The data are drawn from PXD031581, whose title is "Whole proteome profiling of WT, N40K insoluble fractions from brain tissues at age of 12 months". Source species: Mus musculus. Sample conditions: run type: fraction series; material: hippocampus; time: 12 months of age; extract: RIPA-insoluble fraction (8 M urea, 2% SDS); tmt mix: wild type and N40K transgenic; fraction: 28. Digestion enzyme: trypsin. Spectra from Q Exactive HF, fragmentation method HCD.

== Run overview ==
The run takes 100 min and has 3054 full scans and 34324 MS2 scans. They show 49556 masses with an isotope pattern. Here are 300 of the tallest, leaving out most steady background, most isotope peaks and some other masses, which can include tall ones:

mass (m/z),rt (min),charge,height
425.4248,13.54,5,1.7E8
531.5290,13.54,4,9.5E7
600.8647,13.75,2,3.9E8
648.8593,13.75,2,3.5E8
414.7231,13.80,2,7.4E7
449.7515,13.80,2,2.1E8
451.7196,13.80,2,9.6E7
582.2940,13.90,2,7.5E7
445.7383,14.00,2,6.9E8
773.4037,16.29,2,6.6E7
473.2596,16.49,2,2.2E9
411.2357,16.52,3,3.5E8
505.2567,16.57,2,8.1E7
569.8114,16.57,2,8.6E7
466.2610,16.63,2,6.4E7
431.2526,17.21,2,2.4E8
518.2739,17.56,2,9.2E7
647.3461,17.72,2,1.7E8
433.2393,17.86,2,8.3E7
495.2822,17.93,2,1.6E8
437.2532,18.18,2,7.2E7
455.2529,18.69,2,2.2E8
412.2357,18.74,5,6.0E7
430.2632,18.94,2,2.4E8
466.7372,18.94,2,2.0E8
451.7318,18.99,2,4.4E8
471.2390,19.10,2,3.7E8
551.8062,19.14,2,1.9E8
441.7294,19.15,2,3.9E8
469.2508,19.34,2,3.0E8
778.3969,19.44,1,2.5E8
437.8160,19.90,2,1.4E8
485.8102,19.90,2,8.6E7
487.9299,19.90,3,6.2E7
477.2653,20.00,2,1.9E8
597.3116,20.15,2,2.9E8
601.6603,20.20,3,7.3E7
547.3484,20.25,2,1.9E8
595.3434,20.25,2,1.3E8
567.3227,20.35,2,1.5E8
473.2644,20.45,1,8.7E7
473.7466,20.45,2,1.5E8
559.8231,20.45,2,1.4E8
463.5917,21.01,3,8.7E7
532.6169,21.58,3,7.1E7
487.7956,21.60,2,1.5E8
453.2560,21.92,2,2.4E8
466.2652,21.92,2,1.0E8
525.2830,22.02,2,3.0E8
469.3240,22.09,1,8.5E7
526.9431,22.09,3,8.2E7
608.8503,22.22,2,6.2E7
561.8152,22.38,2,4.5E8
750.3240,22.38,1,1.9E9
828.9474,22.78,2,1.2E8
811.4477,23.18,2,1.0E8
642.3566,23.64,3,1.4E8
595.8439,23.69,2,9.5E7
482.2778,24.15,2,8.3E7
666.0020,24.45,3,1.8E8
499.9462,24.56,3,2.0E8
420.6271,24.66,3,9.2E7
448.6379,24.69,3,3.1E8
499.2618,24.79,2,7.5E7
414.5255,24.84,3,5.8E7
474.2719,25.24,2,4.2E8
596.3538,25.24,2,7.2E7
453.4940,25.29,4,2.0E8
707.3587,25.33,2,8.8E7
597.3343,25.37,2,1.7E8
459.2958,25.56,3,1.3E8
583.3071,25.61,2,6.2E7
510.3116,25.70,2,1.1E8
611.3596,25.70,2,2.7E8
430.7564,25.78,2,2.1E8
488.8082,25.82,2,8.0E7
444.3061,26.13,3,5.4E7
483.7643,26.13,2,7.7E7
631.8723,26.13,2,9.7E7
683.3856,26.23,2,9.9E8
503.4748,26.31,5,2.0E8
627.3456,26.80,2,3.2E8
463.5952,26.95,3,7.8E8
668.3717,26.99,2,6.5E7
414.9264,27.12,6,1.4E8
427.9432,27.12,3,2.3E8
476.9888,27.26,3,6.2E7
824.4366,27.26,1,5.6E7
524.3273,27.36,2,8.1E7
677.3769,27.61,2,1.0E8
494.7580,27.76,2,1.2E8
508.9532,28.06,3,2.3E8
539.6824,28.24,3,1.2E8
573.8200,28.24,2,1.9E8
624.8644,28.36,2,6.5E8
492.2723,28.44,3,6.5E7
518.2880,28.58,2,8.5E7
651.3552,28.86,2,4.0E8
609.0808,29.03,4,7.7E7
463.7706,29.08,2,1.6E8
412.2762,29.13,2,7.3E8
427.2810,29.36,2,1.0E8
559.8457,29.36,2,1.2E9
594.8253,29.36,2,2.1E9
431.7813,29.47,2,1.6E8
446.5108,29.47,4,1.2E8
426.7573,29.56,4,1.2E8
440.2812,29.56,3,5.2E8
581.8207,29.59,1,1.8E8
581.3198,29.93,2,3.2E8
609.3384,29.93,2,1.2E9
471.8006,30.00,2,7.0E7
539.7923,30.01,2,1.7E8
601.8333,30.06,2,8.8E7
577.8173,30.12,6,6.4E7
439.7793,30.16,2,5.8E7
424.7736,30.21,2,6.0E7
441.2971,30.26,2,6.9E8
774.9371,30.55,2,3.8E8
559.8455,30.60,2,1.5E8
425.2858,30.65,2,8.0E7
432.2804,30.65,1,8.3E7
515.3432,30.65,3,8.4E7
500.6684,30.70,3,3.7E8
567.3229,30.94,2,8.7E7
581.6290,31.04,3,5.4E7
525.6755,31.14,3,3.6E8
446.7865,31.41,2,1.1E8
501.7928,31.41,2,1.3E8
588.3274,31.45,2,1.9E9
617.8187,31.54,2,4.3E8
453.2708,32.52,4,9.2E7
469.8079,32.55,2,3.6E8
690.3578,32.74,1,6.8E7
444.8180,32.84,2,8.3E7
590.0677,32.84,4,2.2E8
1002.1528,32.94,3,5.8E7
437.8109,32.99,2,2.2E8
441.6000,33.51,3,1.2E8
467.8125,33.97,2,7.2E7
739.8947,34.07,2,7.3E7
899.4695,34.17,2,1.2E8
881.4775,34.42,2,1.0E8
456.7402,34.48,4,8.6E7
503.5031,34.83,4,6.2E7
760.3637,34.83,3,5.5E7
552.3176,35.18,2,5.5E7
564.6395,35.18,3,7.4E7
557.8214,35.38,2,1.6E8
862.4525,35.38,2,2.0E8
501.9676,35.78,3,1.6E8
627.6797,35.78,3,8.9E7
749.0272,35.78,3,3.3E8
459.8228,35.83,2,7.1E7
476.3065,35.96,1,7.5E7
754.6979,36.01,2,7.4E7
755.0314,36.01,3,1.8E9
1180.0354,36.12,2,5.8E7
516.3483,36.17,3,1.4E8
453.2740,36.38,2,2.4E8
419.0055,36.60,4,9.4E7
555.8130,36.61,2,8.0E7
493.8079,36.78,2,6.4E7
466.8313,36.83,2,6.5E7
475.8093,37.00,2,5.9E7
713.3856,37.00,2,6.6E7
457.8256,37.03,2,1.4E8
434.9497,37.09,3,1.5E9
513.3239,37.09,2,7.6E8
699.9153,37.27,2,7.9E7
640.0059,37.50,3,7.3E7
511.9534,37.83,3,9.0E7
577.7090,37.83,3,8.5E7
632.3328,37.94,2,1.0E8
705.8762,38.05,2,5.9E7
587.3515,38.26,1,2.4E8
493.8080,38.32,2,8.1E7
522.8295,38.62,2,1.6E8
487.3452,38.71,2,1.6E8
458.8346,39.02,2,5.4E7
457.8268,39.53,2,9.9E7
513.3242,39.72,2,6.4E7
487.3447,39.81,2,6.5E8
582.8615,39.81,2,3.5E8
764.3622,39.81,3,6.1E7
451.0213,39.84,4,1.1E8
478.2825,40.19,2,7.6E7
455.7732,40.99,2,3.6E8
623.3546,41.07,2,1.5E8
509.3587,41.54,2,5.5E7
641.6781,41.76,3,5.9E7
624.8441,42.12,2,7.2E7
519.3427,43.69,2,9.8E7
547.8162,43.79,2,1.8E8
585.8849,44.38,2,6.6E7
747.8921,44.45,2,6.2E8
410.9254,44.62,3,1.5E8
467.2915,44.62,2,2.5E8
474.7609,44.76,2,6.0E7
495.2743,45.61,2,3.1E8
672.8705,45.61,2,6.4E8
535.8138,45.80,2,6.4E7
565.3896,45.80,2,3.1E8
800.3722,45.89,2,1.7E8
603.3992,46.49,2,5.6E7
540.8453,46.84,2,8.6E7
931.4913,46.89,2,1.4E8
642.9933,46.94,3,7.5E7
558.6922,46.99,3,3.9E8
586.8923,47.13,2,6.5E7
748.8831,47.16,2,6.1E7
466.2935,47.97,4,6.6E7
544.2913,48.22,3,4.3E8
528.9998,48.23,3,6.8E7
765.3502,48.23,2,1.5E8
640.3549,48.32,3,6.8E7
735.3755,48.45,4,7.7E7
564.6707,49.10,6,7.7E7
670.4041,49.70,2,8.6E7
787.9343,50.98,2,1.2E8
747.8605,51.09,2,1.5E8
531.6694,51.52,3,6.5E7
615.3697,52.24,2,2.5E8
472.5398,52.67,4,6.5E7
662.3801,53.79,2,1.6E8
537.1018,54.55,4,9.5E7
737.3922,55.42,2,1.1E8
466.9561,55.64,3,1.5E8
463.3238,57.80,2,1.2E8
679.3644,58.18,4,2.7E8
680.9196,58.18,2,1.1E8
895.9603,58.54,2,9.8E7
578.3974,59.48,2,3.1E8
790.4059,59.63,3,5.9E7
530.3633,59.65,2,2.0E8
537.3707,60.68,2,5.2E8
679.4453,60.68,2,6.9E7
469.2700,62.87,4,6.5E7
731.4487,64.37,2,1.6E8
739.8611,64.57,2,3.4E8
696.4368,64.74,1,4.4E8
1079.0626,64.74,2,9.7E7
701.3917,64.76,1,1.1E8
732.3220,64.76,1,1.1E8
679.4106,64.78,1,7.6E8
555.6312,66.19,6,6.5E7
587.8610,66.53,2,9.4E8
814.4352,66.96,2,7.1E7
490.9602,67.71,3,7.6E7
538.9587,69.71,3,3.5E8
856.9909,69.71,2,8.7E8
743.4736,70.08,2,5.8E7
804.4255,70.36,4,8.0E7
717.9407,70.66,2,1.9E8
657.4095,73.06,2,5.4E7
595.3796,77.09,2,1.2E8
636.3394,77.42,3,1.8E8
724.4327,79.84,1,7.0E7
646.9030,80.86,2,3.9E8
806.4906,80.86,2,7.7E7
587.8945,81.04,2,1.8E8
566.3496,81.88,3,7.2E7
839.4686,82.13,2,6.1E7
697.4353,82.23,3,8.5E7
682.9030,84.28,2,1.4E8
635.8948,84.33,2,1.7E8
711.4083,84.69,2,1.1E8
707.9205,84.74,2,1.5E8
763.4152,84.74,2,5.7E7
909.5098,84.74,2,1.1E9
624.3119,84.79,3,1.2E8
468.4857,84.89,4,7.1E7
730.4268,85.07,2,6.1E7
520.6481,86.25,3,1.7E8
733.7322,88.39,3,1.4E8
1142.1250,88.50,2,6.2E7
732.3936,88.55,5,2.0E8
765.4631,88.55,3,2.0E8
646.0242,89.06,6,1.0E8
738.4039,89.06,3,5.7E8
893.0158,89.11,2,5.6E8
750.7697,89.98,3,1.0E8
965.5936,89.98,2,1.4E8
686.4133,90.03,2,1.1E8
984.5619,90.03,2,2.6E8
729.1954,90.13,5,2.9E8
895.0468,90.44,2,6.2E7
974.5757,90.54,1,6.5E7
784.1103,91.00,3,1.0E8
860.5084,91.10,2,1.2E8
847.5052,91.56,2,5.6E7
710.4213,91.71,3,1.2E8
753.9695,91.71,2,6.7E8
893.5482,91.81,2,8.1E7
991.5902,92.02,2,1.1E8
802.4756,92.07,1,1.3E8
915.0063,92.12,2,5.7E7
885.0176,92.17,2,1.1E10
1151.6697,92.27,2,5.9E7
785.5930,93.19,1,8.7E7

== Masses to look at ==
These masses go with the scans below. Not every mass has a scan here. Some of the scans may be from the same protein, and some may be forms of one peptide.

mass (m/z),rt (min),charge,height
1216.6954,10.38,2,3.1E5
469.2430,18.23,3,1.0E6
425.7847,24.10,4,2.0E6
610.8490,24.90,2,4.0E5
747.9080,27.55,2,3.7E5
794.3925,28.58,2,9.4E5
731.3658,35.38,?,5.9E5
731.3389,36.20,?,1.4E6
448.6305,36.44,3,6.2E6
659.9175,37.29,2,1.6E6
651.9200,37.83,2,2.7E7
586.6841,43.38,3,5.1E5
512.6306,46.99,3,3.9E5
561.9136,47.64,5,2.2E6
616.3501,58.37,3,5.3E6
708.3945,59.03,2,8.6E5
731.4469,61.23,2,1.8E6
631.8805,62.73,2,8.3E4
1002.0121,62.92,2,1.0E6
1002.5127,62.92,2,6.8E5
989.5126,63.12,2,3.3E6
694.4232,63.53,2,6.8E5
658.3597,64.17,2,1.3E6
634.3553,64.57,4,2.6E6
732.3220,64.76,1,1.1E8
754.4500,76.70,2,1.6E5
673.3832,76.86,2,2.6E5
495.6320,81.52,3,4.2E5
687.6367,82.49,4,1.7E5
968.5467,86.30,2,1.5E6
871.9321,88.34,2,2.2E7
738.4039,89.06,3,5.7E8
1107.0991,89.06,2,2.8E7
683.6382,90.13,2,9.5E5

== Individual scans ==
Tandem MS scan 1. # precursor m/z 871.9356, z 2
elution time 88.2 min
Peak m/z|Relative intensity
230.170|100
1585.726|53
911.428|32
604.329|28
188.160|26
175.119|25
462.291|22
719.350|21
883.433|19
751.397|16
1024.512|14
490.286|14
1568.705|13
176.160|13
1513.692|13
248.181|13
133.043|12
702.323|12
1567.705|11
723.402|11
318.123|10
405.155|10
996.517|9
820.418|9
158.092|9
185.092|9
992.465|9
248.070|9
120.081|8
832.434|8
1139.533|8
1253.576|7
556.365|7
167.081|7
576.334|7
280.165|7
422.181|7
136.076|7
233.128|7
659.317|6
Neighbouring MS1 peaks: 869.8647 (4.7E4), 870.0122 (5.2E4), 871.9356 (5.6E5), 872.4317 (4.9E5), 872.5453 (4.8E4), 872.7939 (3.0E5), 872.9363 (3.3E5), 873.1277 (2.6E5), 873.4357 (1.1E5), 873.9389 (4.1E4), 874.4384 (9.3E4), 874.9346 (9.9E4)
Peptide candidates:
  (+229.16)-PYNFC(+57.02)LPSLSC(+57.02)R	0.99
Marked peaks: 120.081: immonium F, 133.043: immonium C(cam), 136.076: immonium Y, 158.092: y1-17, 167.081: int. PS-18, 175.119: y1, 185.092: int. PS, 230.170: tag ion, 248.070: int. SC(+57.02), 318.123: y2-17, 405.155: y3-17, 422.181: y3, 462.291: a2, 490.286: b2, 576.334: a3, 604.329: b3, 702.323: y6-17, 719.350: y6, 723.402: a4, 751.397: b4, 832.434: y7, 883.433: a5, 911.428: b5, 992.465: y8, 996.517: a6, 1024.512: b6, 1139.533: y9, 1253.576: y10

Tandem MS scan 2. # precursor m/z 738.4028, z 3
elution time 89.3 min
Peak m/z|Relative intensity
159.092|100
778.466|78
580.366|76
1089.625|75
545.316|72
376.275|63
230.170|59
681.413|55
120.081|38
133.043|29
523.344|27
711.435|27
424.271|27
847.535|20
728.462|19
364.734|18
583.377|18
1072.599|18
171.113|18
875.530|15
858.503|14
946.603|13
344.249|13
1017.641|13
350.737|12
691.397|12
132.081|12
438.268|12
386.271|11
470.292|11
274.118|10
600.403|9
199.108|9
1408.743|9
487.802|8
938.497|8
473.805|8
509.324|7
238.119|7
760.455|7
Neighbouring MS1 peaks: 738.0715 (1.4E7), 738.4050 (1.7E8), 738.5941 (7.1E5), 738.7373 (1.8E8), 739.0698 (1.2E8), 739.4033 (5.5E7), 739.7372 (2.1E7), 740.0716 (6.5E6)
Peptide candidates:
  (+229.16)-RTIQFVDWC(+57.02)PTGFK(+229.16)	0.99
Source protein: Tubulin alpha-1A chain (Tuba1a, P68369) (or a close relative)
Marked peaks: 120.081: immonium F, 133.043: immonium C(cam), 159.092: immonium W, 171.113: int. PT-28, 199.108: int. PT, 230.170: tag ion, 364.734: b4^2, 376.275: y1, 386.271: b1, 438.268: b5^2, 470.292: b2-17, 487.802: b6^2, 523.344: y2, 545.316: b7^2, 580.366: y3, 583.377: b3-17, 600.403: b3, 681.413: y4, 711.435: b4-17, 728.462: b4, 760.455: y5-18, 778.466: y5, 847.535: a5, 858.503: b5-17, 875.530: b5, 938.497: y6, 1072.599: b7-17, 1089.625: b7

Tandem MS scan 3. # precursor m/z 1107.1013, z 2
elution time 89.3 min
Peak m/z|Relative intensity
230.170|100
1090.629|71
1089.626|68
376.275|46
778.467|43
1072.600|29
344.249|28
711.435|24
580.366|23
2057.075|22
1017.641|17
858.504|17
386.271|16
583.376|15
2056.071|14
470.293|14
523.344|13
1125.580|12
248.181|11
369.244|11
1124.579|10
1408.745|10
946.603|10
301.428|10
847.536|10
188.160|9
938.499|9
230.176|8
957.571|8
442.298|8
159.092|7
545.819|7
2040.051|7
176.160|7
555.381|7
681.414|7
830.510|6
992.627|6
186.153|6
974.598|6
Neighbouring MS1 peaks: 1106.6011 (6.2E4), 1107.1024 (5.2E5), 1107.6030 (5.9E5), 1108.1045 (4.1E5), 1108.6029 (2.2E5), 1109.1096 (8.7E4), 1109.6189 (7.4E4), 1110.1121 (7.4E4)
The same neutral mass as scan 2, in a different charge state and at about the same time. The peaks in common include scan 2's b1, b7, y1, y2, y3, y4, y5 and y6.
Peptide candidates:
  (+229.16)-RTIQFVDWC(+57.02)PTGFK(+229.16)	0.99
Source protein: Tubulin alpha-1A chain (Tuba1a, P68369) (or a close relative)
Marked peaks: 159.092: immonium W, 230.170: tag ion, 376.275: y1, 386.271: b1, 470.293: b2-17, 523.344: y2, 580.366: y3, 583.376: b3-17, 681.414: y4, 711.435: b4-17, 778.467: y5, 858.504: b5-17, 938.499: y6, 946.603: a6, 957.571: b6-17, 974.598: b6, 1072.600: b7-17, 1089.626: b7, 1090.629: b7+i, 1124.579: y7, 1125.580: y7+i

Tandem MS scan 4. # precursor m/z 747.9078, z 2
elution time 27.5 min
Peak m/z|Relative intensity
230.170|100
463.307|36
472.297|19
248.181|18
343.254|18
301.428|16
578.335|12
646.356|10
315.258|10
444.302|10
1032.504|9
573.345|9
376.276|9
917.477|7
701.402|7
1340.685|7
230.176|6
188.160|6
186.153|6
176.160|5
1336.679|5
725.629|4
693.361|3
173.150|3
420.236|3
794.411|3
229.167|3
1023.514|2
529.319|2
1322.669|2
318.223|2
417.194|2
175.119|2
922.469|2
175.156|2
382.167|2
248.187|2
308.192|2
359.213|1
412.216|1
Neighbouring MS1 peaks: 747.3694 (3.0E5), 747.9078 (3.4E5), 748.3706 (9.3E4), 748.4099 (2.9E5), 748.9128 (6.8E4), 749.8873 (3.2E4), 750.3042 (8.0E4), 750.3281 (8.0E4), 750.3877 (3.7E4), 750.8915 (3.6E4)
Peptide candidates:
  (+229.16)-LETQTDDSK(+229.16)	0.99
Source protein: WD repeat-containing protein 35 (Wdr35, Q8BND3)
Marked peaks: 230.170: tag ion, 315.258: a1, 343.254: b1, 376.276: y1, 444.302: a2, 463.307: y2, 472.297: b2, 573.345: b3, 578.335: y3, 693.361: y4, 701.402: b4, 794.411: y5, 917.477: b6, 922.469: y6, 1023.514: y7, 1032.504: b7

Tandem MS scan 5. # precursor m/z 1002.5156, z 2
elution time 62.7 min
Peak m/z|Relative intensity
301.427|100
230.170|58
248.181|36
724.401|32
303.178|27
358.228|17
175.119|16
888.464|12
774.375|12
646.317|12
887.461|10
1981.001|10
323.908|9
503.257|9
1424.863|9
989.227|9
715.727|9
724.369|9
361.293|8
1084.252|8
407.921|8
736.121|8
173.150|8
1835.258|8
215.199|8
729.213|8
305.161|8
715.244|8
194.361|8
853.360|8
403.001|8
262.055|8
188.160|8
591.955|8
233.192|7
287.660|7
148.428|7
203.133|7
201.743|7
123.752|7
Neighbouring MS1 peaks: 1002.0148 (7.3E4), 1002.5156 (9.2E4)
Peptide candidates:
  (+229.16)-QC(+57.02)QQLQTAIAEAEQR via the M+1 peak	0.99
Marked peaks: 175.119: y1, 230.170: tag ion, 303.178: y2, 358.228: b1, 503.257: y4, 646.317: b3, 774.375: b4, 887.461: b5, 888.464: b5+i

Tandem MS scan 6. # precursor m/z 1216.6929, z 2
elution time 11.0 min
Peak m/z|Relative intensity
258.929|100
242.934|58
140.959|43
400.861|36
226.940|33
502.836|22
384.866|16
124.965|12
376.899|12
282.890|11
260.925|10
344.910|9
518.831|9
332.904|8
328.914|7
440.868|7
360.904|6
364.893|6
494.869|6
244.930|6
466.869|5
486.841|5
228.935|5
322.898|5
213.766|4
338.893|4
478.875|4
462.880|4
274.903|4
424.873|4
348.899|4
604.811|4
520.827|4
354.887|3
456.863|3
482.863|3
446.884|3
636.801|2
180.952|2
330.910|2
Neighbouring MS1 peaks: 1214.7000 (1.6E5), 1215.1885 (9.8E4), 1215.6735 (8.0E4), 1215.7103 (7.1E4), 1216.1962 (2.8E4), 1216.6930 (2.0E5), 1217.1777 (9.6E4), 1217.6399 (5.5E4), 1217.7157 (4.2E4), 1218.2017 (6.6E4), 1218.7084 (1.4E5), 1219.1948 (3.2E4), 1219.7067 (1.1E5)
Peptide candidates: not identified

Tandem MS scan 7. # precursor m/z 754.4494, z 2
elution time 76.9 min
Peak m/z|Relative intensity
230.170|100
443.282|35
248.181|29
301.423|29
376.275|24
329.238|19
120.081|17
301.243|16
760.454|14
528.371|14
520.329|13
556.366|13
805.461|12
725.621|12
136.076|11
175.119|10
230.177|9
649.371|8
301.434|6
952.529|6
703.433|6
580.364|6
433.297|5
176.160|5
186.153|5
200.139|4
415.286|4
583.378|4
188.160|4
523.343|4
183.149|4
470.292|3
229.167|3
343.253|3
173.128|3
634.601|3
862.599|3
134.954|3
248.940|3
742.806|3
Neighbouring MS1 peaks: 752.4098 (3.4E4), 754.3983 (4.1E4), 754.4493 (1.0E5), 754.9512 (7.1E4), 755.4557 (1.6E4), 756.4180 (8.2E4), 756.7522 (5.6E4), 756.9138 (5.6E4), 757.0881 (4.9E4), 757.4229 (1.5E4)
Peptide candidates:
  (+229.16)-VNIFGVESGK(+229.16)	0.99
Source protein: Superkiller complex protein 8 (Skic8, Q9ERF3)
Marked peaks: 120.081: immonium F, 230.170: tag ion, 301.243: a1, 329.238: b1, 376.275: y1, 415.286: a2, 433.297: y2, 443.282: b2, 520.329: y3, 528.371: a3, 556.366: b3, 649.371: y4, 703.433: b4, 760.454: b5, 805.461: y6, 952.529: y7

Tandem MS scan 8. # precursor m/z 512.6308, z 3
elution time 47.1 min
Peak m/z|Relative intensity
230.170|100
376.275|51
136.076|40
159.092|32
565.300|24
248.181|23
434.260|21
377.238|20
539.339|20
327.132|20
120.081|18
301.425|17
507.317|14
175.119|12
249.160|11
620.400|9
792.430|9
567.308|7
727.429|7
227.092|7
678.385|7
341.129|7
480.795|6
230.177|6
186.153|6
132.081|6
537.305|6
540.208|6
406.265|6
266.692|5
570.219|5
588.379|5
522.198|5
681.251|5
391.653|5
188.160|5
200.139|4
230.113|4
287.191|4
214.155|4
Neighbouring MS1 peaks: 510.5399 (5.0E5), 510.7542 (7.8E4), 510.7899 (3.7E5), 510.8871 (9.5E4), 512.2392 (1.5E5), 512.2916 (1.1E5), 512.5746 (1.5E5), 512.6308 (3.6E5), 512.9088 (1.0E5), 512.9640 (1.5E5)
Peptide candidates:
  (+229.16)-GFMLNPDRK(+229.16)	0.99
Source protein: Matrilin-2 (Matn2, O08746)
Marked peaks: 120.081: immonium F, 230.170: tag ion, 266.692: y2^2, 287.191: b1, 327.132: int. NPD, 376.275: y1, 406.265: a2, 434.260: b2, 537.305: a3, 565.300: b3, 678.385: b4, 727.429: y4-17, 792.430: b5

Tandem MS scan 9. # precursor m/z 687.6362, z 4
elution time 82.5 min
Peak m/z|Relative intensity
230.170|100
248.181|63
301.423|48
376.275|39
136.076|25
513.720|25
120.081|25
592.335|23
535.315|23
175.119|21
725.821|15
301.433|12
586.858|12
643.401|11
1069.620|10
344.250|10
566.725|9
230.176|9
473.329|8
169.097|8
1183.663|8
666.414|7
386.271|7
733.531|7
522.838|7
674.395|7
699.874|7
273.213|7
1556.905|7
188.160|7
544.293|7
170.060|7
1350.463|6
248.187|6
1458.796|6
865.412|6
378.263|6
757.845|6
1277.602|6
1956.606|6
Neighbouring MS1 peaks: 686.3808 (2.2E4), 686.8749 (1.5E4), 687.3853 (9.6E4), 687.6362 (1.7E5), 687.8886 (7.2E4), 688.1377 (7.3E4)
Peptide candidates:
  (+229.16)-RPLSVATDNM(+15.99)MLEFYK(+229.16)K(+229.16) via the M+1 peak	0.45
  (+229.16)-RPLSVATDNMM(+15.99)LEFYK(+229.16)K(+229.16) via the M+1 peak	0.40
Source protein: Rho GTPase-activating protein 44 (Arhgap44, Q5SSM3)
Marked peaks for the first candidate: 120.081: immonium F, 136.076: immonium Y, 230.170: tag ion, 376.275: y1, 386.271: b1, 535.315: b8^2, 586.858: y5^2, 592.335: b9^2, 643.401: y6^2, 666.414: b4-17, 733.531: y2, 1069.620: b8, 1183.663: b9

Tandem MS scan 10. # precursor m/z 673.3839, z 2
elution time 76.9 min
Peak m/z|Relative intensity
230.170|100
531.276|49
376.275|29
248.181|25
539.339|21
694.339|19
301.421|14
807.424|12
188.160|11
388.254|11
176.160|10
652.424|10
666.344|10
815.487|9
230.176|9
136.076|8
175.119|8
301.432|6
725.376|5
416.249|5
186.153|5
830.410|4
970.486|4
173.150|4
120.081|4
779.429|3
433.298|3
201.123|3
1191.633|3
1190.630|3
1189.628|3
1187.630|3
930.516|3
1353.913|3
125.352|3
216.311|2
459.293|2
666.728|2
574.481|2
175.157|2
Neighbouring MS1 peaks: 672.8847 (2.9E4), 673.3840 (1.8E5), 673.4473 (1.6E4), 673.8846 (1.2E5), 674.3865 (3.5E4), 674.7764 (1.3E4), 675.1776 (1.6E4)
Peptide candidates:
  (+229.16)-VS(+79.97)PTLYK(+229.16)	0.80
  other	0.20
Source protein: Cullin-4A (Cul4a, Q3TCH7), if the peptide is right
Marked peaks: 136.076: immonium Y, 230.170: tag ion, 376.275: y1, 539.339: y2, 652.424: y3, 666.344: a4, 694.339: b4, 779.429: a5, 807.424: b5, 970.486: b6

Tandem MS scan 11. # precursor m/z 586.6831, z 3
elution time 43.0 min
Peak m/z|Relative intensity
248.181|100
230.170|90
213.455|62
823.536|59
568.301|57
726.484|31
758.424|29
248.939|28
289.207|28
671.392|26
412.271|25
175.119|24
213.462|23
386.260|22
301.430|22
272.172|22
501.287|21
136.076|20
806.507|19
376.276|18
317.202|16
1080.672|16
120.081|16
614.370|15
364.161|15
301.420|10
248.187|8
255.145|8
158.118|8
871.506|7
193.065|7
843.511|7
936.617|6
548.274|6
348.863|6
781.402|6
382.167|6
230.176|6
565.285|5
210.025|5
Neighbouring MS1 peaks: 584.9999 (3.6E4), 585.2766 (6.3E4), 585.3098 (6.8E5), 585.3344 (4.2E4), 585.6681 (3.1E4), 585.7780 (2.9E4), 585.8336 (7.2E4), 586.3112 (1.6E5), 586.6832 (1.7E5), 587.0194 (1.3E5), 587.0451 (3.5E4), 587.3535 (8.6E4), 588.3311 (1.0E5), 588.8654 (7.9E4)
Peptide candidates:
  (+229.16)-SM(+15.99)TLGSLPPK(+229.16)PR	0.99
Source protein: Adhesion G protein-coupled receptor B2 (Adgrb2, Q8CGM1)
Marked peaks: 175.119: y1, 230.170: tag ion, 255.145: y2-17, 272.172: y2, 289.207: a1, 317.202: b1, 412.271: y5^2, 501.287: b3-64, 565.285: b3, 614.370: b4-64, 671.392: b5-64, 726.484: y4, 758.424: b6-64, 806.507: y5-17, 823.536: y5, 871.506: b7-64, 936.617: y6, 1080.672: y8

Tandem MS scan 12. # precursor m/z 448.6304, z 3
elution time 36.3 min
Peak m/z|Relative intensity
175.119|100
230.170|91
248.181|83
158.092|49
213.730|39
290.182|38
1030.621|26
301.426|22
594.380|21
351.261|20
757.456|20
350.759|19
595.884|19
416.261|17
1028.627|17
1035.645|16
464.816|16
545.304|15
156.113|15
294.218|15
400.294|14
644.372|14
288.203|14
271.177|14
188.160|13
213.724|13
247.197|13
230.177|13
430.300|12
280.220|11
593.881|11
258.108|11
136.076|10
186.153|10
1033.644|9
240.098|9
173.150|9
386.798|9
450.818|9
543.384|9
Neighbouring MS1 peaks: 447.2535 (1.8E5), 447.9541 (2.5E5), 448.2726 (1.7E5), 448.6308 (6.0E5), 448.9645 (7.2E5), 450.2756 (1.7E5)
Peptide candidates:
  (+229.16)-K(+229.16)LVEQLR	0.99
Source protein: Guanine nucleotide-binding protein G(I)/G(S)/G(O) subunit gamma-7 (Gng7, Q61016)
Marked peaks: 158.092: y1-17, 175.119: y1, 230.170: tag ion, 271.177: y2-17, 288.203: y2, 294.218: b1^2, 350.759: b2^2, 400.294: b3^2, 416.261: y3, 464.816: b4^2, 545.304: y4, 644.372: y5, 757.456: y6

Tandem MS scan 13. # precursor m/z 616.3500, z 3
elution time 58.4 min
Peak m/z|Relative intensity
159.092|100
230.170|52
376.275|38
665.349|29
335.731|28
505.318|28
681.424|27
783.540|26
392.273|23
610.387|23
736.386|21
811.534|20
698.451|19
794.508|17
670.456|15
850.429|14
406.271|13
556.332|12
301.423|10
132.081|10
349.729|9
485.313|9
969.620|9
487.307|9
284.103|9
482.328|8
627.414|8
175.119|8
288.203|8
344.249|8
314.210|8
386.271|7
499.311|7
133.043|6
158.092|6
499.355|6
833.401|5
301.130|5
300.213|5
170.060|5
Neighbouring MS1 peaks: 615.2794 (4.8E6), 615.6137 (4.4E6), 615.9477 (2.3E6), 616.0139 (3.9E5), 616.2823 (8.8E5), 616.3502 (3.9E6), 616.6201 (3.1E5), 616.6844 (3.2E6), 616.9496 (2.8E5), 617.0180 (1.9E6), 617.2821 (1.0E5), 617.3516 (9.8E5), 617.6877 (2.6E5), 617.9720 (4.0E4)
Peptide candidates:
  (+229.16)-RLQALWNAC(+57.02)EK(+229.16)	0.99
Source protein: Rho GTPase-activating protein 44 (Arhgap44, Q5SSM3)
Marked peaks: 133.043: immonium C(cam), 159.092: immonium W, 230.170: tag ion, 301.130: int. WN, 314.210: b3^2, 349.729: b4^2, 376.275: y1, 386.271: b1, 406.271: b5^2, 482.328: b2-17, 487.307: y2-18, 499.311: b6^2, 499.355: b2, 505.318: y2, 556.332: b7^2, 610.387: b3-17, 627.414: b3, 665.349: y3, 670.456: a4, 681.424: b4-17, 698.451: b4, 736.386: y4, 783.540: a5, 794.508: b5-17, 811.534: b5, 833.401: y5-17, 850.429: y5

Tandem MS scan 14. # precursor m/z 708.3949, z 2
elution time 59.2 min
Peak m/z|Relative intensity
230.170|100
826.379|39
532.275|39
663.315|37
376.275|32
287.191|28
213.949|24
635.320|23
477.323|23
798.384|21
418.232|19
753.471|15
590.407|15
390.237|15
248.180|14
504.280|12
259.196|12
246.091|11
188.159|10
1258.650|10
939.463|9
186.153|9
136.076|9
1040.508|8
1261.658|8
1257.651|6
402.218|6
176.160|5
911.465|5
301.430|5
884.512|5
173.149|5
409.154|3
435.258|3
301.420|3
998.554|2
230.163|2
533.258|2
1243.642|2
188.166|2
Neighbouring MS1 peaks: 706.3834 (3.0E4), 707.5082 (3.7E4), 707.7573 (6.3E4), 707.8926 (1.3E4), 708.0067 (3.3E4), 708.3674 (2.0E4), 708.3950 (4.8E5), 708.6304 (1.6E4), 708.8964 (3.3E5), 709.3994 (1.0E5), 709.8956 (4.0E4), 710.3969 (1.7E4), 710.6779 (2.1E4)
Peptide candidates:
  (+229.16)-GMNMYLTK(+229.16)	0.99
Source protein: Puromycin-sensitive aminopeptidase (Npepps, Q11011)
Marked peaks: 136.076: immonium Y, 230.170: tag ion, 246.091: int. MN, 259.196: a1, 287.191: b1, 376.275: y1, 390.237: a2, 409.154: int. NMY, 418.232: b2, 477.323: y2, 504.280: a3, 532.275: b3, 590.407: y3, 635.320: a4, 663.315: b4, 753.471: y4, 798.384: a5, 826.379: b5, 884.512: y5, 911.465: a6, 939.463: b6, 998.554: y6, 1040.508: b7

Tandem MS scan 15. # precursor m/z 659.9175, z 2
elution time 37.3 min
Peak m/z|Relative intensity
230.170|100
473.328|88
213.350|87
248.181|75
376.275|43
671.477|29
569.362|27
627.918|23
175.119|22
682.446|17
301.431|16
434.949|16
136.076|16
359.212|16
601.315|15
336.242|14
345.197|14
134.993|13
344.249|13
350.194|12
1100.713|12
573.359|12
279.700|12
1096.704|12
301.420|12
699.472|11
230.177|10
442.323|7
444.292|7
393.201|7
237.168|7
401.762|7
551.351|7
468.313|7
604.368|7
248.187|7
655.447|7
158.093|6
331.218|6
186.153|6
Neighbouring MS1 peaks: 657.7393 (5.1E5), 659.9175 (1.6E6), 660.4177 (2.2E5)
Peptide candidates:
  (+229.16)-RVTIM(+15.99)PK(+229.16)	0.98
Source protein: Histone H3.3 (H3-3a, P84244) (or a close relative)
Marked peaks: 230.170: tag ion, 376.275: y1, 468.313: b2-17, 473.328: y2, 569.362: b3-17, 627.918: precursor-64^2, 671.477: a4, 682.446: b4-17, 699.472: b4

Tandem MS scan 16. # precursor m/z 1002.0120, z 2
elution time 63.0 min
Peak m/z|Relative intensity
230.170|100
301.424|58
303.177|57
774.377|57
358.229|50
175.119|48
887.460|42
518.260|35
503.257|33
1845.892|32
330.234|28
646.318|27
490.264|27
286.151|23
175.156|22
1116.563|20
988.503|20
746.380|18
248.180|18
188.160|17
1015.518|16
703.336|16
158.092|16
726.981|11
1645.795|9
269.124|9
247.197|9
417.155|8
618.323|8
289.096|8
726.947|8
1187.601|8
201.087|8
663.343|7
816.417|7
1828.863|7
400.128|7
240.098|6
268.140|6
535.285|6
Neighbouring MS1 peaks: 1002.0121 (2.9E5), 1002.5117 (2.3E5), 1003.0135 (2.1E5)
Peptide candidates:
  (+229.16)-QC(+57.02)QQLQTAIAEAEQR	0.99
Marked peaks: 158.092: y1-17, 175.119: y1, 201.087: int. AE, 230.170: tag ion, 286.151: y2-17, 289.096: int. C(+57.02)Q, 303.177: y2, 330.234: a1, 358.229: b1, 417.155: int. C(+57.02)QQ, 490.264: a2, 503.257: y4, 518.260: b2, 618.323: a3, 646.318: b3, 703.336: y6, 746.380: a4, 774.377: b4, 816.417: y7, 887.460: b5, 988.503: y9, 1015.518: b6, 1116.563: b7, 1187.601: b8, 1645.795: y14

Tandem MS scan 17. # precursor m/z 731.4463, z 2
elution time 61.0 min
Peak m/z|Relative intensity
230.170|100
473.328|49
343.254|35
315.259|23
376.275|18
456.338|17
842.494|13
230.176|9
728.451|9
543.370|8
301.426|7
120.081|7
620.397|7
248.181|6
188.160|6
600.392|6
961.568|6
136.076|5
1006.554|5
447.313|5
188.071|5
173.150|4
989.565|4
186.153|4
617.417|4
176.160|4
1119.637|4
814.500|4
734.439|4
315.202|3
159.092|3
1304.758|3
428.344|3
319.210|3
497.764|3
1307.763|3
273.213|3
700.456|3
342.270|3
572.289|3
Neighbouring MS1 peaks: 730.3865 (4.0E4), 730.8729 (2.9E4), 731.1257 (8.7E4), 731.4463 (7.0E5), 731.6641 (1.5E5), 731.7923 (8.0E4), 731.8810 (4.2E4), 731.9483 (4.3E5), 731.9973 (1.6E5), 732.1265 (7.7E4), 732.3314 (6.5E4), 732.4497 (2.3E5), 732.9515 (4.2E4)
Peptide candidates:
  (+229.16)-IISGQNFPK(+229.16)	0.99
Source protein: Inactive phospholipase C-like protein 1 (Plcl1, Q3USB7) (or a close relative)
Marked peaks: 120.081: immonium F, 230.170: tag ion, 315.259: a1, 343.254: b1, 376.275: y1, 428.344: a2, 456.338: b2, 473.328: y2, 543.370: b3, 600.392: b4, 620.397: y3, 700.456: a5, 728.451: b5, 734.439: y4, 814.500: a6, 842.494: b6, 961.568: a7, 989.565: b7, 1006.554: y7, 1119.637: y8

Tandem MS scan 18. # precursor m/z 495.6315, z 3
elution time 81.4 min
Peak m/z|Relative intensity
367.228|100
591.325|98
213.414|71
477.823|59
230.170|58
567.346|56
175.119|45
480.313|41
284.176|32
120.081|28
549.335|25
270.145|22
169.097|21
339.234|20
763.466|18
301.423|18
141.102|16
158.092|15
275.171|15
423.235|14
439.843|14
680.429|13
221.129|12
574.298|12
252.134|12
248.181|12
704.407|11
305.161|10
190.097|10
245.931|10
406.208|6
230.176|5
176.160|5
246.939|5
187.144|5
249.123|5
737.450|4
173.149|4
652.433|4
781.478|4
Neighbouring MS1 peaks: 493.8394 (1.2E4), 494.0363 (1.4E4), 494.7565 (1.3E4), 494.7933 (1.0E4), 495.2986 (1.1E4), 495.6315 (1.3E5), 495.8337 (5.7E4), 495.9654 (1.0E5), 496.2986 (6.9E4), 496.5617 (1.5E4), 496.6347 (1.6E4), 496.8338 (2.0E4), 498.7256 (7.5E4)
Peptide candidates:
  (+229.16)-HISLTLPATFR	0.99
Source protein: Multivesicular body subunit 12B (Mvb12b, Q6KAU4)
Marked peaks: 120.081: immonium F, 141.102: int. PA-28, 158.092: y1-17, 169.097: int. PA, 175.119: y1, 221.129: int. TF-28, 230.170: tag ion, 249.123: int. TF, 252.134: int. PAT-18, 270.145: int. PAT, 275.171: b3-18^2, 284.176: b3^2, 305.161: y2-17, 339.234: a1, 367.228: b1, 406.208: y3-17, 423.235: y3, 480.313: b2, 549.335: b3-18, 567.346: b3, 574.298: y5-17, 591.325: y5, 652.433: a4, 680.429: b4, 704.407: y6, 763.466: b5-18, 781.478: b5

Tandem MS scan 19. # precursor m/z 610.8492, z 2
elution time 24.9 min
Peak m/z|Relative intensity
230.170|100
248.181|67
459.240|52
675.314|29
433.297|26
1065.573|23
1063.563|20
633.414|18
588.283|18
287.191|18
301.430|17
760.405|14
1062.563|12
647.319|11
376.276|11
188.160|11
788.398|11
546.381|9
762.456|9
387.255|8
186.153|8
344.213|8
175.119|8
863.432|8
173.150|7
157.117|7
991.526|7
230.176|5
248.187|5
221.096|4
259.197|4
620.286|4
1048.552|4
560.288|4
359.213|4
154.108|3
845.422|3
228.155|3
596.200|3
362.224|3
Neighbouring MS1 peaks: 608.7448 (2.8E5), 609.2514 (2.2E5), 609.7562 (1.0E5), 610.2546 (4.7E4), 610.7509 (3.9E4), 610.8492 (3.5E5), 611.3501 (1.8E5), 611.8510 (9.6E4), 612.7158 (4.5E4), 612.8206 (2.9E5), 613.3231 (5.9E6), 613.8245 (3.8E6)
Peptide candidates:
  (+229.16)-GGDESIGK(+229.16)	0.99
Source protein: Protein NEDD1 (Nedd1, P33215)
Marked peaks: 230.170: tag ion, 259.197: a1, 287.191: b1, 344.213: b2, 376.276: y1, 433.297: y2, 459.240: b3, 546.381: y3, 560.288: a4, 588.283: b4, 633.414: y4, 647.319: a5, 675.314: b5, 760.405: a6, 762.456: y5, 788.398: b6, 845.422: b7

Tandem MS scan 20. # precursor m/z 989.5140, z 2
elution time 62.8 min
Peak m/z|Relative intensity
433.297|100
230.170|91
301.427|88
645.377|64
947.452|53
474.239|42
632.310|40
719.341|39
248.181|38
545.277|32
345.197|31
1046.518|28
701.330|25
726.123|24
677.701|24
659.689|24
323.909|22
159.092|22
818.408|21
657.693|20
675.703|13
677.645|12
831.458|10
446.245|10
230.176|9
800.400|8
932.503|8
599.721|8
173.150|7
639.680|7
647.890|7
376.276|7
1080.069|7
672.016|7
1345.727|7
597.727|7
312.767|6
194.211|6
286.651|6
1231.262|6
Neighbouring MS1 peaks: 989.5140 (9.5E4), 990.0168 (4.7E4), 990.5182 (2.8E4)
Peptide candidates:
  (+229.16)-DEASSVEVTWPDGK(+229.16)	0.99
Source protein: Cartilage acidic protein 1 (Crtac1, Q8R555)
Marked peaks: 159.092: immonium W, 230.170: tag ion, 345.197: b1, 376.276: y1, 433.297: y2, 446.245: a2, 474.239: b2, 545.277: b3, 632.310: b4, 645.377: y4, 701.330: b5-18, 719.341: b5, 800.400: b6-18, 818.408: b6, 831.458: y5, 932.503: y6, 947.452: b7, 1046.518: b8

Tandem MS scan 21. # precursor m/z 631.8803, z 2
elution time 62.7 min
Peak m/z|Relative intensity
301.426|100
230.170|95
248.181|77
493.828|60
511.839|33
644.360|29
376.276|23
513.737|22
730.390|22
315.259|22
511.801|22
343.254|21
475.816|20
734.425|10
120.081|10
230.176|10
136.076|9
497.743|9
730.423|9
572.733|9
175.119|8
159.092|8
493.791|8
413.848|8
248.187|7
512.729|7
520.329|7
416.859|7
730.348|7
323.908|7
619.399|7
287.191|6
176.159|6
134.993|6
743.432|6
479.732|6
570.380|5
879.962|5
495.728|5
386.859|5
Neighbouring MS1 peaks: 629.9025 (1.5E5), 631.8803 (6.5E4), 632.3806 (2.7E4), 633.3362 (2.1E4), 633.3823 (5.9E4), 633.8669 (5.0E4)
Peptide candidates:
  (+229.16)-LWDVSGK(+229.16)	0.95
Source protein: WD repeat-containing protein 53 (Wdr53, Q9DB94)
Marked peaks: 159.092: immonium W, 230.170: tag ion, 315.259: a1, 343.254: b1, 376.276: y1, 520.329: y3, 619.399: y4, 644.360: b3, 734.425: y5, 743.432: b4

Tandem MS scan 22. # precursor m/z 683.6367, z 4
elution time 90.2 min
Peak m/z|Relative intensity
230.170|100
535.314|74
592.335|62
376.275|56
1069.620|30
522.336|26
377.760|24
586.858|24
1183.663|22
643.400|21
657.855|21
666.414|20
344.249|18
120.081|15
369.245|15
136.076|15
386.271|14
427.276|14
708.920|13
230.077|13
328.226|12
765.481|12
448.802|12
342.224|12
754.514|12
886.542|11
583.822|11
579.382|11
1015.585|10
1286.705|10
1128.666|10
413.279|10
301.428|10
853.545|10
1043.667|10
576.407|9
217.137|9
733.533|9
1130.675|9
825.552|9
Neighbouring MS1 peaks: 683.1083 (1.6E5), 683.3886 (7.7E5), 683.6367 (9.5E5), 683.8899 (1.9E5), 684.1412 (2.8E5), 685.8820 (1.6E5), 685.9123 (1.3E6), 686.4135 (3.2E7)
Peptide candidates:
  (+229.16)-RPLSVATDNMMLEFYK(+229.16)K(+229.16) via the M+1 peak	0.99
Source protein: Rho GTPase-activating protein 44 (Arhgap44, Q5SSM3)
Marked peaks: 120.081: immonium F, 136.076: immonium Y, 230.077: int. DN, 230.170: tag ion, 342.224: b4^2, 376.275: y1, 386.271: b1, 427.276: b6^2, 448.802: y3^2, 522.336: y4^2, 535.314: b8^2, 579.382: b3-17, 583.822: b9-17^2, 586.858: y5^2, 592.335: b9^2, 643.400: y6^2, 657.855: b10^2, 666.414: b4-17, 708.920: y7^2, 733.533: y2, 765.481: b5-17, 825.552: a6, 853.545: b6, 1043.667: y4, 1069.620: b8, 1183.663: b9

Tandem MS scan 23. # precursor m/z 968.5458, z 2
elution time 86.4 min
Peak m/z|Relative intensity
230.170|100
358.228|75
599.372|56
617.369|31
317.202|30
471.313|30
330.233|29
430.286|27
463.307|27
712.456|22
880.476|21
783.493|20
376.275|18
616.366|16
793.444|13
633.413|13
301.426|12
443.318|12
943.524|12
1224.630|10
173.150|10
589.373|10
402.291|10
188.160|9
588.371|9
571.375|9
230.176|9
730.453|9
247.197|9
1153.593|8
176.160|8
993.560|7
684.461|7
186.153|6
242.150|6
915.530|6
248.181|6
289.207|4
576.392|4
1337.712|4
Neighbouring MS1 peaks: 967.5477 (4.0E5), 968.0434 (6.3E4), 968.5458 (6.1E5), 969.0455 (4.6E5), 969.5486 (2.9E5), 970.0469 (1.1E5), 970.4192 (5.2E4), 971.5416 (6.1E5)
Peptide candidates:
  (+229.16)-QIQLAC(+57.02)LSC(+57.02)GLSK(+229.16)	0.99
Source protein: Inactive phospholipase C-like protein 1 (Plcl1, Q3USB7)
Marked peaks: 230.170: tag ion, 242.150: int. IQ, 330.233: a1, 358.228: b1, 376.275: y1, 443.318: a2, 463.307: y2, 471.313: b2, 571.375: a3, 576.392: y3, 599.372: b3, 633.413: y4, 684.461: a4, 712.456: b4, 783.493: b5, 793.444: y5, 880.476: y6, 915.530: a6, 943.524: b6, 993.560: y7, 1153.593: y8, 1224.630: y9, 1337.712: y10

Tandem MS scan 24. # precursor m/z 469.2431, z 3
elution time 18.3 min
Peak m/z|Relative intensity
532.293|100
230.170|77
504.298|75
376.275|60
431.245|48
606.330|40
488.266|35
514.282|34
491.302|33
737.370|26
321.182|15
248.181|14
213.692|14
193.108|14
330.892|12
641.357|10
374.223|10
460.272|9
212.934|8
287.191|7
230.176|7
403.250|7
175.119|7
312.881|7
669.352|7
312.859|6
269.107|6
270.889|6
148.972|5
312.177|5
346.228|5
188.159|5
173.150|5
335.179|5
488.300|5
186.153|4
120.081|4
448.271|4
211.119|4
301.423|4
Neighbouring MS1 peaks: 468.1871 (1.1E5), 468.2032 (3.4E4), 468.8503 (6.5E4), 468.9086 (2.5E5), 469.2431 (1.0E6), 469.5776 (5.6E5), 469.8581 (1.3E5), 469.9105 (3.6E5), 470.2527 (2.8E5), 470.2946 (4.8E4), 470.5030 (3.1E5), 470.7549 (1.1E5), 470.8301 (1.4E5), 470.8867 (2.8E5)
Peptide candidates:
  (+229.16)-GSGTHMN(+0.98)DK(+229.16)	0.99
Source protein: Basigin (Bsg, P18572)
Marked peaks: 230.170: tag ion, 269.107: int. HM, 287.191: b1, 335.179: b5^2, 346.228: a2, 374.223: b2, 376.275: y1, 403.250: a3, 431.245: b3, 491.302: y2, 504.298: a4, 514.282: b4-18, 532.293: b4, 606.330: y3, 641.357: a5, 669.352: b5, 737.370: y4

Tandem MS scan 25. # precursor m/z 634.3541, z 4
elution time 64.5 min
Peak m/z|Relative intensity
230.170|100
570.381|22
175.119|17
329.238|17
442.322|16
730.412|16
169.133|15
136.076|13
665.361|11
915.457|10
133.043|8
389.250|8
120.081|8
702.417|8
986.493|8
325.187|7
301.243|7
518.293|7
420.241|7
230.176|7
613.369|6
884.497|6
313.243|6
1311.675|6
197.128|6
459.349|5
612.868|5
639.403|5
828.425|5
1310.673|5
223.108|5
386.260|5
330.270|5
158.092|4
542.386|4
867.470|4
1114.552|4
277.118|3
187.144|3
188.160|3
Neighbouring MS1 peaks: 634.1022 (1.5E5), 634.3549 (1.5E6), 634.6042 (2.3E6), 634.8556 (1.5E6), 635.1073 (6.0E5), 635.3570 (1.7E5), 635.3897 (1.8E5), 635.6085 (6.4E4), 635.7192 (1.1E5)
Peptide candidates:
  (+229.16)-VLQC(+57.02)HK(+229.16)PVQASYFETLR	0.99
Source protein: Small ribosomal subunit protein eS10 (Gm49804, A0A3B2W864)
Marked peaks: 120.081: immonium F, 133.043: immonium C(cam), 136.076: immonium Y, 158.092: y1-17, 169.133: int. PV-28, 175.119: y1, 197.128: int. PV, 230.170: tag ion, 277.118: int. FE, 301.243: a1, 325.187: int. PVQ, 329.238: b1, 389.250: y3, 442.322: b2, 518.293: y4, 542.386: a3, 570.381: b3, 612.868: b6^2, 613.369: b6^2+i, 665.361: y5, 702.417: b8-17^2, 730.412: b4, 828.425: y6, 867.470: b5, 915.457: y7, 986.493: y8, 1114.552: y9, 1310.673: y11, 1311.675: y11+i

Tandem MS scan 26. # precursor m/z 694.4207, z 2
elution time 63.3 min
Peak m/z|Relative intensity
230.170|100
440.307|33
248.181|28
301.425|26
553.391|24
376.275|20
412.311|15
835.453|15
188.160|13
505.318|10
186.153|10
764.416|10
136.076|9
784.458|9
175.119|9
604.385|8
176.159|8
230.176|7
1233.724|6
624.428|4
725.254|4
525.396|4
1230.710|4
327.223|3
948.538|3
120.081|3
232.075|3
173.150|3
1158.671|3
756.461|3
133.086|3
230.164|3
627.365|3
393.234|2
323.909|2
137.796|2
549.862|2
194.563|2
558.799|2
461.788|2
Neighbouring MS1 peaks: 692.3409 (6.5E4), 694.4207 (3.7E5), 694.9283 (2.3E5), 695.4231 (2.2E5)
Peptide candidates:
  (+229.16)-PLIAC(+57.02)VEK(+229.16)	0.99
Source protein: Cullin-4A (Cul4a, Q3TCH7)
Marked peaks: 230.170: tag ion, 327.223: b1, 376.275: y1, 412.311: a2, 440.307: b2, 505.318: y2, 525.396: a3, 553.391: b3, 604.385: y3, 624.428: b4, 756.461: a5, 764.416: y4, 784.458: b5, 835.453: y5, 948.538: y6

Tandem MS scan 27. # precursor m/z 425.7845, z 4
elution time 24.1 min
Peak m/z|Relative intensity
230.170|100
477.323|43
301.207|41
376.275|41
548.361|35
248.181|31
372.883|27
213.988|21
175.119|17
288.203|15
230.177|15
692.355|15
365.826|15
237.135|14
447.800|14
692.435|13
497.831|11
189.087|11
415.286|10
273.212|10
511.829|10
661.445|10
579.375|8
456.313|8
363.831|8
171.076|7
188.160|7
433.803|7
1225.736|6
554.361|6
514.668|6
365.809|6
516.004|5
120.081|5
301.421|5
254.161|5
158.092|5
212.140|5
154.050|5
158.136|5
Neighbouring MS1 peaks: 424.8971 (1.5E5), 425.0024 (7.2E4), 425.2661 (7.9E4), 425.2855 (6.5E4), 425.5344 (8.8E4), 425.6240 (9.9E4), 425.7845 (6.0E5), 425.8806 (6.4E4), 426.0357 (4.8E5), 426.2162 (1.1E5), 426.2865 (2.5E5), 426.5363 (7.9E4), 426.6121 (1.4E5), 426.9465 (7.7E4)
Peptide candidates:
  (+229.16)-APRK(+229.16)QLATK(+229.16)	0.99
Source protein: Histone H3.3 (H3-3a, P84244) (or a close relative)
Marked peaks: 230.170: tag ion, 273.212: a1, 301.207: b1, 376.275: y1, 447.800: b4-17^2, 456.313: b4^2, 477.323: y2, 511.829: b5-17^2, 548.361: y3, 554.361: b3, 661.445: y4

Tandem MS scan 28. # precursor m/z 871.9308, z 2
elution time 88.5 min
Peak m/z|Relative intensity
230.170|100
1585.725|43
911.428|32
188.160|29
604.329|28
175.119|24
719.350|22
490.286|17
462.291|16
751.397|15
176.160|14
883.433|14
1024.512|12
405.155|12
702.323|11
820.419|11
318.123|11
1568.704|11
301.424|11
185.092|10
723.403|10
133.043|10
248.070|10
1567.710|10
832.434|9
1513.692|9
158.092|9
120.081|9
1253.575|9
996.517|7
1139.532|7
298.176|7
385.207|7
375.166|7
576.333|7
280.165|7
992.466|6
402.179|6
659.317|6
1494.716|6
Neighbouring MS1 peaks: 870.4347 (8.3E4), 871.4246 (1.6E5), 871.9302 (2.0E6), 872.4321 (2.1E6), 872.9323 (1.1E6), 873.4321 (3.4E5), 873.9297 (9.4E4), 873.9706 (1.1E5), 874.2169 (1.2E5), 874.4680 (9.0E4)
The same precursor as scan 1 and at about the same time. Shared peaks include that scan's b5, b6, y1, y6, y7, y8, y9 and y10.
Peptide candidates:
  (+229.16)-PYNFC(+57.02)LPSLSC(+57.02)R	0.99
Marked peaks: 120.081: immonium F, 133.043: immonium C(cam), 158.092: y1-17, 175.119: y1, 185.092: int. PS, 230.170: tag ion, 248.070: int. SC(+57.02), 280.165: int. LPS-18, 298.176: int. LPS, 318.123: y2-17, 385.207: int. PSLS, 405.155: y3-17, 462.291: a2, 490.286: b2, 576.333: a3, 604.329: b3, 702.323: y6-17, 719.350: y6, 723.403: a4, 751.397: b4, 832.434: y7, 883.433: a5, 911.428: b5, 992.466: y8, 996.517: a6, 1024.512: b6, 1139.532: y9, 1253.575: y10

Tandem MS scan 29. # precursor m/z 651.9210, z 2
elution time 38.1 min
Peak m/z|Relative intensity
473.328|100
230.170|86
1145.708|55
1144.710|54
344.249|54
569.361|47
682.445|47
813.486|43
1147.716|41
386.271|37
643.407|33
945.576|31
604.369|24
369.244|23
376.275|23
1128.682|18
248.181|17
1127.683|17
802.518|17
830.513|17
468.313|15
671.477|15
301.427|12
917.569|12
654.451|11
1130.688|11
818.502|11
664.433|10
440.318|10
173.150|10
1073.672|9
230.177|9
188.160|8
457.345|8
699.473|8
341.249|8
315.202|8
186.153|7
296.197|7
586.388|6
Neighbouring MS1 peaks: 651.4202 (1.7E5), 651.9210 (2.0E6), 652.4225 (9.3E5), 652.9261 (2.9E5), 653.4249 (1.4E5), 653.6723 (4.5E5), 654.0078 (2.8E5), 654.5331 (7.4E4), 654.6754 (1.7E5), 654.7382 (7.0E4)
Relative to scan 15, the neutral mass is about 15.99 Da lighter. Shared peaks include scan 15's b4, y1 and y2.
Peptide candidates:
  (+229.16)-RVTIMPK(+229.16)	0.99
Source protein: Histone H3.3 (H3-3a, P84244) (or a close relative)
Marked peaks: 230.170: tag ion, 376.275: y1, 386.271: b1, 457.345: a2, 468.313: b2-17, 473.328: y2, 569.361: b3-17, 586.388: b3, 604.369: y3, 643.407: precursor-17^2, 671.477: a4, 682.445: b4-17, 699.473: b4, 802.518: a5, 813.486: b5-17, 818.502: y5, 830.513: b5, 917.569: y6

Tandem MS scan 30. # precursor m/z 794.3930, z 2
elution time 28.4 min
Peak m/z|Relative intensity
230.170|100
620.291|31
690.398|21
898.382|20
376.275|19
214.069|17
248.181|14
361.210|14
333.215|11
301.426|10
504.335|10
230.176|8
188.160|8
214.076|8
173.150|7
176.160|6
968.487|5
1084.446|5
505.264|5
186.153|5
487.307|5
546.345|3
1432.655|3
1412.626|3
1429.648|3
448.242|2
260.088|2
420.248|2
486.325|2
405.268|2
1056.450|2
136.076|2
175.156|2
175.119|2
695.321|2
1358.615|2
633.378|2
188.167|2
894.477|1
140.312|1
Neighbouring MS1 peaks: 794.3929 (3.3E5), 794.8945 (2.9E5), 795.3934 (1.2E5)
Peptide candidates:
  (+229.16)-MSGDYN(+0.98)GEQK(+229.16)	0.99
Source protein: Inactive phospholipase C-like protein 1 (Plcl1, Q3USB7)
Marked peaks: 136.076: immonium Y, 230.170: tag ion, 260.088: int. SGD, 333.215: a1, 361.210: b1, 376.275: y1, 420.248: a2, 448.242: b2, 486.325: y2-18, 487.307: y2-17, 504.335: y2, 505.264: b3, 620.291: b4, 633.378: y3, 690.398: y4, 898.382: b6, 968.487: y6, 1056.450: a8, 1084.446: b8

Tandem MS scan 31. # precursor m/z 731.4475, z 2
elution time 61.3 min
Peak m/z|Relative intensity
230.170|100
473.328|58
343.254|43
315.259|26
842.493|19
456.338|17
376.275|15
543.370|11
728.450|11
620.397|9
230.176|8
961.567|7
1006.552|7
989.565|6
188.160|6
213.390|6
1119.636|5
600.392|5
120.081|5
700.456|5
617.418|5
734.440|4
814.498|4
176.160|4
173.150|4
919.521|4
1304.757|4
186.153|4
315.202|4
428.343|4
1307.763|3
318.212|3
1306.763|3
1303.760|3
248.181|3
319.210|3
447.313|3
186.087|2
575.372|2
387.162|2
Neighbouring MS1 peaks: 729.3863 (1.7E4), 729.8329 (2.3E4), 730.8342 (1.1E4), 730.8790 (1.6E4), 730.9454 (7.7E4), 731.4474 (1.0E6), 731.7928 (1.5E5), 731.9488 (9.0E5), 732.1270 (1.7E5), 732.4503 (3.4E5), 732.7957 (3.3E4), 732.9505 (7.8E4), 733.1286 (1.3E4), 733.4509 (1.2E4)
The same precursor as scan 17 and at about the same time. The peaks in common include that scan's b6, b7, y1, y2, y3, y4, y7 and y8.
Peptide candidates:
  (+229.16)-IISGQNFPK(+229.16)	0.99
Source protein: Inactive phospholipase C-like protein 1 (Plcl1, Q3USB7) (or a close relative)
Marked peaks: 120.081: immonium F, 186.087: int. GQ, 230.170: tag ion, 315.259: a1, 343.254: b1, 376.275: y1, 387.162: int. SGQN, 428.343: a2, 456.338: b2, 473.328: y2, 543.370: b3, 600.392: b4, 620.397: y3, 700.456: a5, 728.450: b5, 734.440: y4, 814.498: a6, 842.493: b6, 919.521: y6, 961.567: a7, 989.565: b7, 1006.552: y7, 1119.636: y8

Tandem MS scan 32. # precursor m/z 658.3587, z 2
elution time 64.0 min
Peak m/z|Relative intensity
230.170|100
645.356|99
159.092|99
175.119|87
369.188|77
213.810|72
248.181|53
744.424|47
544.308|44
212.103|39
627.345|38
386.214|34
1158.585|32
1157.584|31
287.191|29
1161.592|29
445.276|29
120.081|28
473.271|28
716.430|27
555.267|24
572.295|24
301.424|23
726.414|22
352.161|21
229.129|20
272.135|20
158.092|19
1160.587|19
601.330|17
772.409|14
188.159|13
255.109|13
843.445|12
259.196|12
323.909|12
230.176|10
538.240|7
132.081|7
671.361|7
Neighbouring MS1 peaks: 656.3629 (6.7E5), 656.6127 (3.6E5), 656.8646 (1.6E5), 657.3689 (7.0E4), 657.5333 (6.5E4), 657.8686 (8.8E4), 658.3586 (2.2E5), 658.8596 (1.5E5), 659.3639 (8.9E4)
Peptide candidates:
  (+229.16)-GWATVWPNR	0.99
Source protein: Large ribosomal subunit protein uL18m (Mrpl18, Q9CQL5)
Marked peaks: 158.092: y1-17, 159.092: immonium W, 175.119: y1, 212.103: int. PN, 230.170: tag ion, 259.196: a1, 272.135: y2-17, 287.191: b1, 369.188: y3-17, 386.214: y3, 445.276: a2, 473.271: b2, 544.308: b3, 555.267: y4-17, 572.295: y4, 627.345: b4-18, 645.356: b4, 671.361: y5, 716.430: a5, 726.414: b5-18, 744.424: b5, 772.409: y6, 843.445: y7

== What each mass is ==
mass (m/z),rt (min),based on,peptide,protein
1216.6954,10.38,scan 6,unknown,-
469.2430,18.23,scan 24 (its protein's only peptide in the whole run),(+229.16)-GSGTHMN(+0.98)DK(+229.16),Bsg (rests on one peptide)
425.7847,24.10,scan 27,(+229.16)-APRK(+229.16)QLATK(+229.16),H3-3a (or a close relative)
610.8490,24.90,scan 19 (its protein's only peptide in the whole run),(+229.16)-GGDESIGK(+229.16),Nedd1 (rests on one peptide)
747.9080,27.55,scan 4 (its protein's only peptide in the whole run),(+229.16)-LETQTDDSK(+229.16),Wdr35 (rests on one peptide)
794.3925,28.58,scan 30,(+229.16)-MSGDYN(+0.98)GEQK(+229.16),Plcl1
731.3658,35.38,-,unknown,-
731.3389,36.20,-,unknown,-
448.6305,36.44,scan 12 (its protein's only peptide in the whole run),(+229.16)-K(+229.16)LVEQLR,Gng7 (rests on one peptide)
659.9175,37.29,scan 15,(+229.16)-RVTIM(+15.99)PK(+229.16),H3-3a (or a close relative)
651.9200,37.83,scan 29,(+229.16)-RVTIMPK(+229.16),H3-3a (or a close relative)
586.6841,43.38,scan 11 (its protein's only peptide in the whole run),(+229.16)-SM(+15.99)TLGSLPPK(+229.16)PR,Adgrb2 (rests on one peptide)
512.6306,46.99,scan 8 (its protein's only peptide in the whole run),(+229.16)-GFMLNPDRK(+229.16),Matn2 (rests on one peptide)
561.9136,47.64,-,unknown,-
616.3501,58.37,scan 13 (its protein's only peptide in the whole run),(+229.16)-RLQALWNAC(+57.02)EK(+229.16),Arhgap44 (rests on one peptide)
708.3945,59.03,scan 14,(+229.16)-GMNMYLTK(+229.16),Npepps
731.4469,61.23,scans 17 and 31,(+229.16)-IISGQNFPK(+229.16),Plcl1 (or a close relative)
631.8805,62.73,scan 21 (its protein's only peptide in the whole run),(+229.16)-LWDVSGK(+229.16),Wdr53 (rests on one peptide)
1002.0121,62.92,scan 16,(+229.16)-QC(+57.02)QQLQTAIAEAEQR,-
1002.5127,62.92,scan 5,(+229.16)-QC(+57.02)QQLQTAIAEAEQR via the M+1 peak,-
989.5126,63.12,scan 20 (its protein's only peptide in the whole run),(+229.16)-DEASSVEVTWPDGK(+229.16),Crtac1 (rests on one peptide)
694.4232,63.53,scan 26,(+229.16)-PLIAC(+57.02)VEK(+229.16),Cul4a
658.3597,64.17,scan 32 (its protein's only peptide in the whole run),(+229.16)-GWATVWPNR,Mrpl18 (rests on one peptide)
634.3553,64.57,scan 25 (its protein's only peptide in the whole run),(+229.16)-VLQC(+57.02)HK(+229.16)PVQASYFETLR,Small ribosomal subunit protein eS10 (A0A3B2W864) (rests on one peptide)
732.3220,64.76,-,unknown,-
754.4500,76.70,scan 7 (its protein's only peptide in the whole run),(+229.16)-VNIFGVESGK(+229.16),Skic8 (rests on one peptide)
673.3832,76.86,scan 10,(+229.16)-VS(+79.97)PTLYK(+229.16) (uncertain),"Cul4a, if the peptide is right"
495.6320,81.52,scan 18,(+229.16)-HISLTLPATFR,Mvb12b
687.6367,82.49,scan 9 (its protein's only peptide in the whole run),(+229.16)-RPLSVATDNM(+15.99)MLEFYK(+229.16)K(+229.16) via the M+1 peak (site uncertain),Arhgap44 (rests on one peptide)
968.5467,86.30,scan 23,(+229.16)-QIQLAC(+57.02)LSC(+57.02)GLSK(+229.16),Plcl1
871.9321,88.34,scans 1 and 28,(+229.16)-PYNFC(+57.02)LPSLSC(+57.02)R,-
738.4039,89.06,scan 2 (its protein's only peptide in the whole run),(+229.16)-RTIQFVDWC(+57.02)PTGFK(+229.16),Tuba1a (or a close relative) (rests on one peptide)
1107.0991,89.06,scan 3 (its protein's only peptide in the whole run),(+229.16)-RTIQFVDWC(+57.02)PTGFK(+229.16),Tuba1a (or a close relative) (rests on one peptide)
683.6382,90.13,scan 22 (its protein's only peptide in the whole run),(+229.16)-RPLSVATDNMMLEFYK(+229.16)K(+229.16) via the M+1 peak,Arhgap44 (rests on one peptide)

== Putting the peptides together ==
- Scans 9, 13 and 22: 2 peptides of Rho GTPase-activating protein 44 (Arhgap44, Q5SSM3). These scans cover residues 359-369 and 490-506 of its 814 residues.
- Scans 15, 27 and 29: 2 peptides of Histone H3.3 (H3-3a, P84244). These scans cover residues 16-24 and 117-123 of its 136 residues. Each could also come from a close relative.
- Scans 17, 23, 30 and 31: 3 peptides of Inactive phospholipase C-like protein 1 (Plcl1, Q3USB7). These scans cover residues 569-578, 728-736 and 1055-1067 of its 1096 residues. 1 of the peptides could also come from a close relative.